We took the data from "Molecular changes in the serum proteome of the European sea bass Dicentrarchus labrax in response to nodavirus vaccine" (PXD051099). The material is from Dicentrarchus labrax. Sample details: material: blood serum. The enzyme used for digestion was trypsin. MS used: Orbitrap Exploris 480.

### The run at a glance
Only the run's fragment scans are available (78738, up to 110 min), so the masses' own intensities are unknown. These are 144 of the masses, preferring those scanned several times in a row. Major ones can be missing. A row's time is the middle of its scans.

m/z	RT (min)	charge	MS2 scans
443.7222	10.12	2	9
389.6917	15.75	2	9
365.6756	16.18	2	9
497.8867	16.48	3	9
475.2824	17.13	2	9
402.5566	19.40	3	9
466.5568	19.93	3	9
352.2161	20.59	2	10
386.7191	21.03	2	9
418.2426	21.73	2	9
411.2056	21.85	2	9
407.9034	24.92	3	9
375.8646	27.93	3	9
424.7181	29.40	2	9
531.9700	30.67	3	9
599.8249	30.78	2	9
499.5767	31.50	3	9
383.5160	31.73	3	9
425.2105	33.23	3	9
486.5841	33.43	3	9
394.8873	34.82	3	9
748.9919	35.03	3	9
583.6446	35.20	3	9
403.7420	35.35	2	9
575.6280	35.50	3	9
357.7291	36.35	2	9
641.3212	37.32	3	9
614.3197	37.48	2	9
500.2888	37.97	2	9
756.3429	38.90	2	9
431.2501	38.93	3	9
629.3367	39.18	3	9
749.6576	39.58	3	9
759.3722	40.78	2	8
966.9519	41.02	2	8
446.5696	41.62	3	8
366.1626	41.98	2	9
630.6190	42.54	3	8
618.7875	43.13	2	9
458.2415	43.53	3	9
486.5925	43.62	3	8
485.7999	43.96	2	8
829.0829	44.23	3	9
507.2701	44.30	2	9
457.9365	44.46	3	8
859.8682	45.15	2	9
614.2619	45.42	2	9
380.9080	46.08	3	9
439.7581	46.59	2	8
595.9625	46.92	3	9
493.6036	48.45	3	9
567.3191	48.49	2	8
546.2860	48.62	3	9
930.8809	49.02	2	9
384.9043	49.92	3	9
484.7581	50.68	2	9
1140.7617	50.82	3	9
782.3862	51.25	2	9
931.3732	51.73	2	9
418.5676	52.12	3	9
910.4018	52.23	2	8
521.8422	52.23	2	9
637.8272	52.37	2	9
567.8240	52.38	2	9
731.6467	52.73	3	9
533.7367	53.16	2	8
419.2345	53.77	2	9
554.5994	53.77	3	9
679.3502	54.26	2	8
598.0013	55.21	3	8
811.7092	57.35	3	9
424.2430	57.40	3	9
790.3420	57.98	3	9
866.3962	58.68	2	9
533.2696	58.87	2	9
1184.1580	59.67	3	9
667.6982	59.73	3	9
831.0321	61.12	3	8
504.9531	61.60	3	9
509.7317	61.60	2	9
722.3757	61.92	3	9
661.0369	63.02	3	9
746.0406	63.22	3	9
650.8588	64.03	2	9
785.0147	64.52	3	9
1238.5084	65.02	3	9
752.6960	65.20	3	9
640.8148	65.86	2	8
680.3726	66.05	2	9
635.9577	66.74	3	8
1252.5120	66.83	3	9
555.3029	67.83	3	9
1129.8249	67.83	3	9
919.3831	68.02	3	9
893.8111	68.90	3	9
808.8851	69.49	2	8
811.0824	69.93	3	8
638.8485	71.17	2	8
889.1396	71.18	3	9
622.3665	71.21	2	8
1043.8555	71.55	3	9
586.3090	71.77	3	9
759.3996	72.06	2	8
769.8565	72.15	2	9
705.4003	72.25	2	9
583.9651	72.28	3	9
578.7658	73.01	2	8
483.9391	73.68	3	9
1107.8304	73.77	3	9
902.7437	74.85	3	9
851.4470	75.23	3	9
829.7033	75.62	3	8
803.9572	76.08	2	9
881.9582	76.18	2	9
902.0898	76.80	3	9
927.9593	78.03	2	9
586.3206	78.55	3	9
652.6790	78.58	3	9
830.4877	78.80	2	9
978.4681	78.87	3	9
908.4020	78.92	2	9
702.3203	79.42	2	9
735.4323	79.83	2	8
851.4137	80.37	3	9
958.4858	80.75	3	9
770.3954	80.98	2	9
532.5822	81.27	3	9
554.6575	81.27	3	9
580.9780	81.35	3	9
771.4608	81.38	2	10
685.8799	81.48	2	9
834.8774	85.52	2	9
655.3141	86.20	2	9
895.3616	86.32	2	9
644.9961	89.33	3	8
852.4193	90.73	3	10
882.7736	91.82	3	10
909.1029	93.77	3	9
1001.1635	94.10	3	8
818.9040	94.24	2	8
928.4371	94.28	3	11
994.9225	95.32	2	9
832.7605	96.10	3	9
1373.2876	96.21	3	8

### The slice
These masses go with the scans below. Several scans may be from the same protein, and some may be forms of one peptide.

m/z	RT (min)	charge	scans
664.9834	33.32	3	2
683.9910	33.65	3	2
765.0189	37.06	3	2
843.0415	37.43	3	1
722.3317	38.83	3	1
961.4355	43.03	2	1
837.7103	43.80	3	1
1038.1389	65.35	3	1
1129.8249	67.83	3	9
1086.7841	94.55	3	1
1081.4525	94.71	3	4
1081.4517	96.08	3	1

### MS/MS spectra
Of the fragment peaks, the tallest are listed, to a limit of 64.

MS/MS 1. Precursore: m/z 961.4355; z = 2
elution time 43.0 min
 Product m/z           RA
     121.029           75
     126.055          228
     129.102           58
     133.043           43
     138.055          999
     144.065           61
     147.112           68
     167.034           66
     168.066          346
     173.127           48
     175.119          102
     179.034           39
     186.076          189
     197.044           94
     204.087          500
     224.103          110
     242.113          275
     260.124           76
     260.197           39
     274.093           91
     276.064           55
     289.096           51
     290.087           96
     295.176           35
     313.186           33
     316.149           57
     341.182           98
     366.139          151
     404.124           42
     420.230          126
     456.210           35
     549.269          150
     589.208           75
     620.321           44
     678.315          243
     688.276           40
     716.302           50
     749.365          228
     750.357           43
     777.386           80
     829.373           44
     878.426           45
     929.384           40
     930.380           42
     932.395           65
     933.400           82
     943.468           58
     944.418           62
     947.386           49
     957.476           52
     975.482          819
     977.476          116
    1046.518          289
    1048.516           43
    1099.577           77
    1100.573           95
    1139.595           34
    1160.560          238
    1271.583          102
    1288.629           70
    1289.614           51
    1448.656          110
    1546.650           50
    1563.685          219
Fragment annotation: 129.102 y1-H2O, 133.043 imm(C(cam)), 147.112 y1, 242.113 b3-H2O, 260.124 b3, 260.197 y2, 276.064 internal DC[Carbamidomethyl], 289.096 internal C[Carbamidomethyl]Q, 316.149 internal TVD, 341.182 b4-H2O, 404.124 internal DC[Carbamidomethyl]Q, 420.230 y3, 456.210 b5-H2O, 549.269 y4, 678.315 y5, 716.302 y12-NH3++, 777.386 y6, 878.426 y7, 929.384 b9-H2O, 930.380 b9-NH3, 947.386 b9, 957.476 y8-H2O, 975.482 y8, 1046.518 y9, 1160.560 y10, 1271.583 y11-NH3, 1288.629 y11, 1448.656 y12, 1546.650 y13-NH3, 1563.685 y13
Peptide: GTTVDC[Carbamidomethyl]QNAPTVEEC[Carbamidomethyl]LK (confidence 99%)
Source protein: Serotransferrin (A0A8C4EEN9)

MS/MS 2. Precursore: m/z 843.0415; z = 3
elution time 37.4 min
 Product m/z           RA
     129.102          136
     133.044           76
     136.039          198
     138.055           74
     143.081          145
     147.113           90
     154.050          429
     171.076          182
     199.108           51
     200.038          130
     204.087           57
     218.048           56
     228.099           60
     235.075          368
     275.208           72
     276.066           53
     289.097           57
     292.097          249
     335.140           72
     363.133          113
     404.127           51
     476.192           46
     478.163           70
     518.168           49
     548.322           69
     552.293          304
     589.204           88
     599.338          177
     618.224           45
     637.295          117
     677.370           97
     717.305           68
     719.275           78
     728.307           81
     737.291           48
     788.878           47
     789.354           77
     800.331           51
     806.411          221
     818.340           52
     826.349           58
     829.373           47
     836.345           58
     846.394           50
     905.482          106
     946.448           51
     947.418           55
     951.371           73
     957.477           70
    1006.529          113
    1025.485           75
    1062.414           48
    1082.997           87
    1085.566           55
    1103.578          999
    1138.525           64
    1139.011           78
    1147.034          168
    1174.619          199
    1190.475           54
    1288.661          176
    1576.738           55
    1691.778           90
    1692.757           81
Fragment annotation: 129.102 y1-H2O, 133.044 imm(C(cam)), 147.113 y1, 171.076 b2-CH4SO, 199.108 internal PT, 228.099 b3-CH4SO, 235.075 b2, 275.208 y2, 276.066 internal DC[Carbamidomethyl], 289.097 internal C[Carbamidomethyl]Q, 292.097 b3, 335.140 a4, 363.133 b4, 404.127 internal DC[Carbamidomethyl]Q, 478.163 b5, 518.168 internal DC[Carbamidomethyl]QN, 548.322 y4, 552.293 y9++, 618.224 b7-H2O, 677.370 y5, 719.275 b8-H2O, 788.878 y13++, 806.411 y6, 818.340 b9-H2O, 836.345 b9, 846.394 y14++, 905.482 y7, 946.448 y16++, 951.371 b10, 1006.529 y8, 1025.485 y18++, 1082.997 y19++, 1085.566 y9-H2O, 1103.578 y9, 1138.525 y21-NH3++, 1147.034 y21++, 1174.619 y10, 1288.661 y11, 1576.738 y13, 1691.778 y14
Peptide: SM[Oxidation]GADGTTVDC[Carbamidomethyl]QNAPTVEEC[Carbamidomethyl]LKK (confidence 99%)
Source protein: Serotransferrin (A0A8C4EEN9)

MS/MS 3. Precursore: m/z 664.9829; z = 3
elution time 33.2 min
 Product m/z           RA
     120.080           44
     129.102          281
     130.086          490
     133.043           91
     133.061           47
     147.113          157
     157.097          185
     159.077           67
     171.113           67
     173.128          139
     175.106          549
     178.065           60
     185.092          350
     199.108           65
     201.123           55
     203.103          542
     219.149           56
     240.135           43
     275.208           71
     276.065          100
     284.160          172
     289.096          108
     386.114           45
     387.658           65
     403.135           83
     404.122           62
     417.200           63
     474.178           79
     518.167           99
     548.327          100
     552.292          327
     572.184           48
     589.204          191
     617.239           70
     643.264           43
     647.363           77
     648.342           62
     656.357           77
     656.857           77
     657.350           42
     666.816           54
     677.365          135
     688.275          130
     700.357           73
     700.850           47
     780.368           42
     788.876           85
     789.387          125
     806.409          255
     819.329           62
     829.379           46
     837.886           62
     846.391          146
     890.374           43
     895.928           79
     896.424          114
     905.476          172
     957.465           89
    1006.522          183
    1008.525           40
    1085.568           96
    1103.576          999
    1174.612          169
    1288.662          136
Against scan 2, this peptide measures about 534.18 Da lighter. The peaks in common include scan 2's y7, y8, y9, y9++, y10, y11, y13++ and y14++. Shifted by that mass: scan 2's b10 to 417.200 (b4 here).
Fragment annotation: 129.102 y1-H2O, 130.086 y1-NH3, 133.043 imm(C(cam)), 147.113 y1, 171.113 internal PT-CO, 173.128 internal TV-CO, 175.106 a2, 185.092 b2-H2O, 199.108 internal PT, 201.123 internal TV, 203.103 b2, 275.208 y2, 276.065 internal DC[Carbamidomethyl], 284.160 b3-H2O, 289.096 internal C[Carbamidomethyl]Q, 404.122 internal DC[Carbamidomethyl]Q, 417.200 b4, 474.178 internal C[Carbamidomethyl]QNA, 518.167 internal DC[Carbamidomethyl]QN, 548.327 y4, 552.292 y9++, 677.365 y5, 780.368 y13-NH3++, 788.876 y13++, 789.387 y6-NH3, 806.409 y6, 819.329 b7, 846.391 y14++, 890.374 b8, 895.928 y15++, 896.424 y15++ 13C, 905.476 y7, 1006.522 y8, 1085.568 y9-H2O, 1103.576 y9, 1174.612 y10, 1288.662 y11
Peptide: TTVDC[Carbamidomethyl]QNAPTVEEC[Carbamidomethyl]LKK (confidence 99%)
Source protein: Serotransferrin (A0A8C4EEN9)

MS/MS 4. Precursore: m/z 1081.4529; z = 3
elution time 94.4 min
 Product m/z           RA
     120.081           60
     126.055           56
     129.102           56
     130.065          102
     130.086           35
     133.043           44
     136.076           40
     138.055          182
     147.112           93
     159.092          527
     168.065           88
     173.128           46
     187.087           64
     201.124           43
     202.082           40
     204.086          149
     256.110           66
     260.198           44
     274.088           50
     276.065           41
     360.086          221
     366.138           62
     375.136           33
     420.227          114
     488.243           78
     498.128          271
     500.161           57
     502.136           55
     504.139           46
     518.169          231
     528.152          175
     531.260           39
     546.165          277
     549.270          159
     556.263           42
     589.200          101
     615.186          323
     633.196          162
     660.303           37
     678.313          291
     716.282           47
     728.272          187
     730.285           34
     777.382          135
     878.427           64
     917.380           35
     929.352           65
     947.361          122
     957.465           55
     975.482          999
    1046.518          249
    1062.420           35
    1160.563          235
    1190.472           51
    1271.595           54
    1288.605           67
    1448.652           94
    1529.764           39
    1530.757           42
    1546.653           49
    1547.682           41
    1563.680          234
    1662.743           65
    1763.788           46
Compared with scan 1, this peptide measures about 1320.48 Da heavier. Shared peaks include that scan's y5, y6, y7, y8, y9, y10, y12 and y13.
Fragment annotation: 129.102 y1-H2O, 130.086 y1-NH3, 133.043 imm(C(cam)), 147.112 y1, 159.092 imm(W), 173.128 internal SI-CO, 201.124 internal SI, 202.082 internal NS, 260.198 y2, 276.065 internal DC[Carbamidomethyl], 360.086 b3, 375.136 internal VDC[Carbamidomethyl], 420.227 y3, 488.243 y8++, 518.169 a4, 528.152 b4-H2O, 531.260 y4-H2O, 546.165 b4, 549.270 y4, 556.263 internal PTVEE, 615.186 b5-H2O, 633.196 b5, 660.303 y5-H2O, 678.313 y5, 728.272 b6-H2O, 777.382 y6, 878.427 y7, 929.352 b8-H2O, 947.361 b8, 957.465 y8-H2O, 975.482 y8, 1046.518 y9, 1160.563 y10, 1271.595 y11-NH3, 1448.652 y12, 1546.653 y13-NH3, 1563.680 y13, 1662.743 y14, 1763.788 y15
Peptide: C[Pyro-carbamidomethyl]DTWSINSMGADGTTVDC[Carbamidomethyl]QNAPTVEEC[Carbamidomethyl]LK (confidence 70%)
Source protein: Serotransferrin (A0A8C4EEN9), if the peptide is right

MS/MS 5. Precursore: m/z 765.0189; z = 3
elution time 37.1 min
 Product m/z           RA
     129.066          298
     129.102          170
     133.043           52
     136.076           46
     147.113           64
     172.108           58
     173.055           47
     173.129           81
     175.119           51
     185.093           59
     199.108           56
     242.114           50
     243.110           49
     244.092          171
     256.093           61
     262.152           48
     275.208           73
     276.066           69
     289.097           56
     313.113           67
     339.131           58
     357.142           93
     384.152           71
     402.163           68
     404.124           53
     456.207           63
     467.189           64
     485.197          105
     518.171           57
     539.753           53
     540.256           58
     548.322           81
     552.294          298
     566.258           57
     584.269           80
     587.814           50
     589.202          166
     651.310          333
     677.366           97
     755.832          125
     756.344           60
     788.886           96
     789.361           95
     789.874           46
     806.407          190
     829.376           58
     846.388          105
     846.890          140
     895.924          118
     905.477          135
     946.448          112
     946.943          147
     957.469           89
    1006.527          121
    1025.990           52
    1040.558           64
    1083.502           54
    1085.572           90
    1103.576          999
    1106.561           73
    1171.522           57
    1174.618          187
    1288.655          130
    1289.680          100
Relative to scan 3, the neutral mass is about 300.11 Da heavier. The peaks in common include that scan's y7, y8, y9, y9++, y10, y11, y14++ and y15++.
Fragment annotation: 129.066 b2, 129.102 y1-H2O, 133.043 imm(C(cam)), 147.113 y1, 173.055 internal DG, 199.108 internal PT, 243.110 internal QN, 244.092 b3, 275.208 y2, 276.066 internal DC[Carbamidomethyl], 289.097 internal C[Carbamidomethyl]Q, 384.152 b5-H2O, 402.163 b5, 404.124 internal DC[Carbamidomethyl]Q, 485.197 b6-H2O, 518.171 internal DC[Carbamidomethyl]QN, 548.322 y4, 552.294 y9++, 584.269 b7-H2O, 587.814 y10++, 677.366 y5, 806.407 y6, 846.388 y14++, 846.890 y14++ 13C, 895.924 y15++, 905.477 y7, 946.448 y16++, 946.943 y16++ 13C, 1006.527 y8, 1085.572 y9-H2O, 1103.576 y9, 1174.618 y10, 1288.655 y11
Peptide: GADGTTVDC[Carbamidomethyl]QNAPTVEEC[Carbamidomethyl]LKK (confidence 99%)
Source protein: Serotransferrin (A0A8C4EEN9)

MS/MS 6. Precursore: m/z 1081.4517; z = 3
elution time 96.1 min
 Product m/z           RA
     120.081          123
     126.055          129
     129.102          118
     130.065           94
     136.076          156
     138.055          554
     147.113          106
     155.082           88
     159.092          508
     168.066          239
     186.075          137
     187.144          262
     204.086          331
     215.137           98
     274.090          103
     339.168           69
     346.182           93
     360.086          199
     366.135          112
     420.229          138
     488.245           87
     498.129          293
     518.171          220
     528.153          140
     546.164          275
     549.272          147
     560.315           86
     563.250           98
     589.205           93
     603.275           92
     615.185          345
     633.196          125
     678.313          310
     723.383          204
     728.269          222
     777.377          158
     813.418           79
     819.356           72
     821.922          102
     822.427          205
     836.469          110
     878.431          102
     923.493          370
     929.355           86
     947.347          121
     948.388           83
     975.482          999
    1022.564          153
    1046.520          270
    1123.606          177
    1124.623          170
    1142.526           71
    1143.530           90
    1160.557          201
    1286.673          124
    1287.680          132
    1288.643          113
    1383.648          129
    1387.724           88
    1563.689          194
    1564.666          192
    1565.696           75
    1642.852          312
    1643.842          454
Against scan 1, this peptide measures about 1320.48 Da heavier. The peaks in common include that scan's y4, y5, y6, y7, y8, y9, y10 and y13.
Fragment annotation: 129.102 y1-H2O, 147.113 y1, 159.092 imm(W), 360.086 b3, 420.229 y3, 488.245 y8++, 518.171 a4, 528.153 b4-H2O, 546.164 b4, 549.272 y4, 615.185 b5-H2O, 633.196 b5, 678.313 y5, 728.269 b6-H2O, 777.377 y6, 878.431 y7, 929.355 b8-H2O, 947.347 b8, 975.482 y8, 1046.520 y9, 1143.530 y10-NH3, 1160.557 y10, 1563.689 y13
Peptide: C[Pyro-carbamidomethyl]DTWSINSMGADGTTVDC[Carbamidomethyl]QNAPTVEEC[Carbamidomethyl]LK (confidence 70%)
Source protein: Serotransferrin (A0A8C4EEN9), if the peptide is right

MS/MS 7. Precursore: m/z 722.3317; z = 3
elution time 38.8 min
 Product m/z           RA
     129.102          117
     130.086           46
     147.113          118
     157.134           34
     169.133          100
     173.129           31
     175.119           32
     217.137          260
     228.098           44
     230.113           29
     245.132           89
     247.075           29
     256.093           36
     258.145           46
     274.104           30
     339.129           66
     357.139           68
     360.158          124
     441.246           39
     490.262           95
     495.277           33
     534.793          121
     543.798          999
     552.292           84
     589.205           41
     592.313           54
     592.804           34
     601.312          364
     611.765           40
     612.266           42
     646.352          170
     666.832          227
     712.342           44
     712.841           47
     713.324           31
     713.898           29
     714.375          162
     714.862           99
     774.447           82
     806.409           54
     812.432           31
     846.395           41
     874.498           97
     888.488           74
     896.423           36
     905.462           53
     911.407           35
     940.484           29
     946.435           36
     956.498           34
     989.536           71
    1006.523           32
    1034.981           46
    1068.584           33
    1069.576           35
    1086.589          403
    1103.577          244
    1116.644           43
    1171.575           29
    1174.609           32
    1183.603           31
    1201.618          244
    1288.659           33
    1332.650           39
Compared with scan 5, this peptide measures about 128.06 Da lighter. Shared peaks include scan 5's y1, y6, y8, y9, y9++, y10, y11 and y14++. Moved by the same mass: scan 5's b5 to 274.104 (b3 here).
Fragment annotation: 129.102 y1-H2O, 130.086 y1-NH3, 147.113 y1, 256.093 b3-H2O, 274.104 b3, 357.139 b4-H2O, 552.292 y9++, 806.409 y6, 846.395 y14++, 1006.523 y8, 1103.577 y9, 1174.609 y10, 1288.659 y11
Peptide: DGTTVDC[Carbamidomethyl]QNAPTVEEC[Carbamidomethyl]LKK (confidence 99%)
Source protein: Serotransferrin (A0A8C4EEN9)

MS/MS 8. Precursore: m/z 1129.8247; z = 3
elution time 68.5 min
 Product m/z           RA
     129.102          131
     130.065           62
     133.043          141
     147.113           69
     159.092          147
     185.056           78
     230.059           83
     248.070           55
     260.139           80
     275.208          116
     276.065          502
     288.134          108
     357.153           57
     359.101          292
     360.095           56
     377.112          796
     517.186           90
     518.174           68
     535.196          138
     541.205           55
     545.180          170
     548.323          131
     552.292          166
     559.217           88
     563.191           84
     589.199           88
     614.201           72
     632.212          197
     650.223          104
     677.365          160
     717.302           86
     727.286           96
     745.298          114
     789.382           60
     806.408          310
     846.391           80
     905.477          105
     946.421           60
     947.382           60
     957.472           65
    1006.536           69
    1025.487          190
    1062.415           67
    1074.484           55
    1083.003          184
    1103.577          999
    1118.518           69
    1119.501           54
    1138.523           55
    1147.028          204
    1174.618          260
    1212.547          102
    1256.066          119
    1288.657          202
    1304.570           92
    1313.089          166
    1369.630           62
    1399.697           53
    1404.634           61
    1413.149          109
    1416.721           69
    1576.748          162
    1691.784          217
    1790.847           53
Compared with scan 5, the neutral mass is about 1094.42 Da heavier. Recurring here: that scan's y6, y7, y8, y9, y9++, y10, y11 and y14++.
Fragment annotation: 129.102 y1-H2O, 133.043 a1, 147.113 y1, 159.092 imm(W), 248.070 a2, 260.139 internal TW-CO, 275.208 y2, 276.065 b2, 288.134 internal TW, 359.101 b3-H2O, 377.112 b3, 535.196 a4, 545.180 b4-H2O, 548.323 y4, 552.292 y9++, 563.191 b4, 632.212 b5-H2O, 650.223 b5, 677.365 y5, 745.298 b6-H2O, 789.382 y6-NH3, 806.408 y6, 846.391 y14++, 905.477 y7, 1006.536 y8, 1025.487 y18++, 1074.484 y19-NH3++, 1083.003 y19++, 1103.577 y9, 1118.518 y20++, 1138.523 y21-NH3++, 1147.028 y21++, 1174.618 y10, 1212.547 y22++, 1256.066 y23++, 1288.657 y11, 1304.570 y24-NH3++, 1313.089 y24++, 1369.630 y25++, 1399.697 y12-NH3, 1404.634 y26-NH3++, 1413.149 y26++, 1416.721 y12, 1576.748 y13, 1691.784 y14, 1790.847 y15
Peptide: C[Carbamidomethyl]DTWSINSMGADGTTVDC[Carbamidomethyl]QNAPTVEEC[Carbamidomethyl]LKK (confidence 99%)
Source protein: Serotransferrin (A0A8C4EEN9)

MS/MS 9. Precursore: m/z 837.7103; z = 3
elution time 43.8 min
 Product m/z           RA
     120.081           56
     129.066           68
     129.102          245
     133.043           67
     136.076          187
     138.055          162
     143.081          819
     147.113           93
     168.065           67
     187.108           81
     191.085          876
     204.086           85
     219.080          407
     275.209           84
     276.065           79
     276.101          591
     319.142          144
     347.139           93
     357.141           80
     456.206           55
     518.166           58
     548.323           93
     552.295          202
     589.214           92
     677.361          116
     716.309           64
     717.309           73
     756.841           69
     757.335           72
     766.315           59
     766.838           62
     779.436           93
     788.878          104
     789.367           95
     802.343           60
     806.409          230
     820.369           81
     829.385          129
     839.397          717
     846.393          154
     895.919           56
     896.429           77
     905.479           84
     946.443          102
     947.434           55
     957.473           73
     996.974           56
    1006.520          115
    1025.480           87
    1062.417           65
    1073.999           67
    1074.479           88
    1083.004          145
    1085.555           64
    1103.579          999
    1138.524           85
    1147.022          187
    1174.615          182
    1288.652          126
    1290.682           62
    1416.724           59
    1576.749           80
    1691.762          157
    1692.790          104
Against scan 2, this peptide measures about 15.99 Da lighter. The peaks in common include scan 2's y13, y13++, y14, y14++, y16++, y18++, y19++ and y21++. Moved by the same mass: that scan's b2 to 219.080, b3 to 276.101, b4 to 347.139.
Fragment annotation: 129.066 internal GA, 129.102 y1-H2O, 133.043 imm(C(cam)), 147.113 y1, 191.085 a2, 219.080 b2, 275.209 y2, 276.065 internal DC[Carbamidomethyl], 276.101 b3, 319.142 a4, 347.139 b4, 518.166 internal DC[Carbamidomethyl]QN, 548.323 y4, 552.295 y9++, 677.361 y5, 788.878 y13++, 802.343 b9-H2O, 806.409 y6, 846.393 y14++, 895.919 y15++, 905.479 y7, 946.443 y16++, 996.974 y17++, 1006.520 y8, 1025.480 y18++, 1073.999 y19-H2O++, 1074.479 y19-NH3++, 1083.004 y19++, 1085.555 y9-H2O, 1103.579 y9, 1138.524 y21-NH3++, 1147.022 y21++, 1174.615 y10, 1288.652 y11, 1416.724 y12, 1576.749 y13, 1691.762 y14
Peptide: SMGADGTTVDC[Carbamidomethyl]QNAPTVEEC[Carbamidomethyl]LKK (confidence 99%)
Source protein: Serotransferrin (A0A8C4EEN9)

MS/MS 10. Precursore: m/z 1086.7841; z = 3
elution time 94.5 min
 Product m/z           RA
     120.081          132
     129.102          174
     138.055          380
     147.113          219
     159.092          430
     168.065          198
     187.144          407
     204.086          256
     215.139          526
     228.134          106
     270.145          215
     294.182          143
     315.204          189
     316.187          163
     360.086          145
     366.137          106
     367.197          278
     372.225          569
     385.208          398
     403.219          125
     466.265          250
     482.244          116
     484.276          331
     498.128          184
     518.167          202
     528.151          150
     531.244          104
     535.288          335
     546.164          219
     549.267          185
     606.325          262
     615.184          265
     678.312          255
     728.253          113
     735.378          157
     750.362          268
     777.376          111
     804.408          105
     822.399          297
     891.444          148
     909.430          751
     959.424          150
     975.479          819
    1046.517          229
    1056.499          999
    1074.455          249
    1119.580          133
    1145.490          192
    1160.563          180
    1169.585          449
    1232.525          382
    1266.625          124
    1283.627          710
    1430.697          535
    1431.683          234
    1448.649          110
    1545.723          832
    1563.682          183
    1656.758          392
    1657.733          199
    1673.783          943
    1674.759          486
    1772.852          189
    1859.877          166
Fragment annotation: 129.102 y1-H2O, 147.113 y1, 159.092 imm(W), 360.086 b3, 518.167 a4, 528.151 b4-H2O, 546.164 b4, 549.267 y4, 615.184 b5-H2O, 678.312 y5, 777.376 y6, 975.479 y8, 1046.517 y9, 1074.455 y20-NH3++, 1160.563 y10, 1448.649 y12, 1563.682 y13
Peptide: C[Pyro-carbamidomethyl]DTWSINSM[Oxidation]GADGTTVDC[Carbamidomethyl]QNAPTVEEC[Carbamidomethyl]LK (confidence 40%)
Source protein: Serotransferrin (A0A8C4EEN9), if the peptide is right

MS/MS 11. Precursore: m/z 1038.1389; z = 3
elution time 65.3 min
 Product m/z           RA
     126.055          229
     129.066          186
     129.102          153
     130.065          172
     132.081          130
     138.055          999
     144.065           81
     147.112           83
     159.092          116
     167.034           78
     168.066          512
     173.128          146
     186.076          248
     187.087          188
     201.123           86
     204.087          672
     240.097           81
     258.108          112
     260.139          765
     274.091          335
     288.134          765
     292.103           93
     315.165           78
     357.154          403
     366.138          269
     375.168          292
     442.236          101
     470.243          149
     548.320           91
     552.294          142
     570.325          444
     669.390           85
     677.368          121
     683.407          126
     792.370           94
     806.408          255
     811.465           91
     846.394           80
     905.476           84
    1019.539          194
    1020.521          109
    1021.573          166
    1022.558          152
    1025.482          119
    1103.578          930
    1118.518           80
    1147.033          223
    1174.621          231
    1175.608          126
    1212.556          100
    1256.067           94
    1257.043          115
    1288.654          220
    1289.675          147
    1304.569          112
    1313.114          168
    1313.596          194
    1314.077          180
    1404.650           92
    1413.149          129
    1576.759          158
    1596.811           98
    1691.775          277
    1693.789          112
Relative to scan 8, the neutral mass is about 275.06 Da lighter. Shared peaks include scan 8's y14, y14++, y18++, y20++, y21++, y22++, y23++ and y26++. Moved by the same mass: scan 8's b4 to 288.134 (b2 here), b5 to 375.168 (b3 here).
Fragment annotation: 129.066 internal GA, 129.102 y1-H2O, 147.112 y1, 159.092 imm(W), 173.128 internal SI-CO, 201.123 internal SI, 260.139 a2, 288.134 b2, 315.165 internal SIN, 357.154 b3-H2O, 375.168 b3, 470.243 b4-H2O, 548.320 y4, 552.294 y9++, 677.368 y5, 806.408 y6, 846.394 y14++, 905.476 y7, 1025.482 y18++, 1103.578 y9, 1118.518 y20++, 1147.033 y21++, 1174.621 y10, 1212.556 y22++, 1256.067 y23++, 1288.654 y11, 1304.569 b13-H2O, 1404.650 y26-NH3++, 1413.149 y26++, 1576.759 y13, 1691.775 y14
Peptide: TWSINSMGADGTTVDC[Carbamidomethyl]QNAPTVEEC[Carbamidomethyl]LKK (confidence 99%)
Source protein: Serotransferrin (A0A8C4EEN9)

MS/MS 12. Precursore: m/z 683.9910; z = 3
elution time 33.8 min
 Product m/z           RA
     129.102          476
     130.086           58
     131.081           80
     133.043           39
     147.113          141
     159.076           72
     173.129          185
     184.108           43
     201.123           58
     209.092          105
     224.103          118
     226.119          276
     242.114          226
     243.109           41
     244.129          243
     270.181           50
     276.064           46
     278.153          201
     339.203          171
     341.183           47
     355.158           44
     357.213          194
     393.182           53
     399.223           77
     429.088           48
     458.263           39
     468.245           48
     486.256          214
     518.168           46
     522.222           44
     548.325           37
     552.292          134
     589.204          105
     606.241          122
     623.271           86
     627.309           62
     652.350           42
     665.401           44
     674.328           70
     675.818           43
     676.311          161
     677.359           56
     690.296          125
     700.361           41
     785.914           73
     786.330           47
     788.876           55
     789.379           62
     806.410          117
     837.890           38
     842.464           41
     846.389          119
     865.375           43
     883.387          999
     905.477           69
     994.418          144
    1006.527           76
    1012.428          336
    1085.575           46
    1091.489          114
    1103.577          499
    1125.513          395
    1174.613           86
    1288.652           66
Relative to scan 3, this peptide measures about 57.02 Da heavier. Recurring here: scan 3's y7, y8, y9, y9++, y10, y11, y13++ and y14++.
Fragment annotation: 129.102 y1-H2O, 130.086 y1-NH3, 131.081 a2, 133.043 imm(C(cam)), 147.113 y1, 159.076 b2, 242.114 b3-H2O, 341.183 b4-H2O, 518.168 internal DC[Carbamidomethyl]QN, 548.325 y4, 552.292 y9++, 677.359 y5, 788.876 y13++, 789.379 y6-NH3, 806.410 y6, 846.389 y14++, 905.477 y7, 1006.527 y8, 1085.575 y9-H2O, 1103.577 y9, 1174.613 y10, 1288.652 y11
Peptide: GTTVDC[Carbamidomethyl]QNAPTVEEC[Carbamidomethyl]LKK (confidence 99%)
Source protein: Serotransferrin (A0A8C4EEN9)

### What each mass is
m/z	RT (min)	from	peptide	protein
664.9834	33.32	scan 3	TTVDC[Carbamidomethyl]QNAPTVEEC[Carbamidomethyl]LKK	Serotransferrin (A0A8C4EEN9)
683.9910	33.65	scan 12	GTTVDC[Carbamidomethyl]QNAPTVEEC[Carbamidomethyl]LKK	Serotransferrin (A0A8C4EEN9)
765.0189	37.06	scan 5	GADGTTVDC[Carbamidomethyl]QNAPTVEEC[Carbamidomethyl]LKK	Serotransferrin (A0A8C4EEN9)
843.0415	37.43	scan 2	SM[Oxidation]GADGTTVDC[Carbamidomethyl]QNAPTVEEC[Carbamidomethyl]LKK	Serotransferrin (A0A8C4EEN9)
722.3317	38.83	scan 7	DGTTVDC[Carbamidomethyl]QNAPTVEEC[Carbamidomethyl]LKK	Serotransferrin (A0A8C4EEN9)
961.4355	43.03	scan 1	GTTVDC[Carbamidomethyl]QNAPTVEEC[Carbamidomethyl]LK	Serotransferrin (A0A8C4EEN9)
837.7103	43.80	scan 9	SMGADGTTVDC[Carbamidomethyl]QNAPTVEEC[Carbamidomethyl]LKK	Serotransferrin (A0A8C4EEN9)
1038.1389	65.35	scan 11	TWSINSMGADGTTVDC[Carbamidomethyl]QNAPTVEEC[Carbamidomethyl]LKK	Serotransferrin (A0A8C4EEN9)
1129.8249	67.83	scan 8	C[Carbamidomethyl]DTWSINSMGADGTTVDC[Carbamidomethyl]QNAPTVEEC[Carbamidomethyl]LKK	Serotransferrin (A0A8C4EEN9)
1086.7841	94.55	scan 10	C[Pyro-carbamidomethyl]DTWSINSM[Oxidation]GADGTTVDC[Carbamidomethyl]QNAPTVEEC[Carbamidomethyl]LK (only a guess)	Serotransferrin (A0A8C4EEN9), if the peptide is right
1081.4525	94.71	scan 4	C[Pyro-carbamidomethyl]DTWSINSMGADGTTVDC[Carbamidomethyl]QNAPTVEEC[Carbamidomethyl]LK (uncertain)	Serotransferrin (A0A8C4EEN9), if the peptide is right
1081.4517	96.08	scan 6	C[Pyro-carbamidomethyl]DTWSINSMGADGTTVDC[Carbamidomethyl]QNAPTVEEC[Carbamidomethyl]LK (uncertain)	Serotransferrin (A0A8C4EEN9), if the peptide is right

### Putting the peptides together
- Scans 1, 2, 3, 5, 7, 8, 9, 11 and 12: 8 peptides of Serotransferrin (A0A8C4EEN9). These scans cover residues 354-383 of its 685 residues. Scans 4, 6 and 10 may belong here too.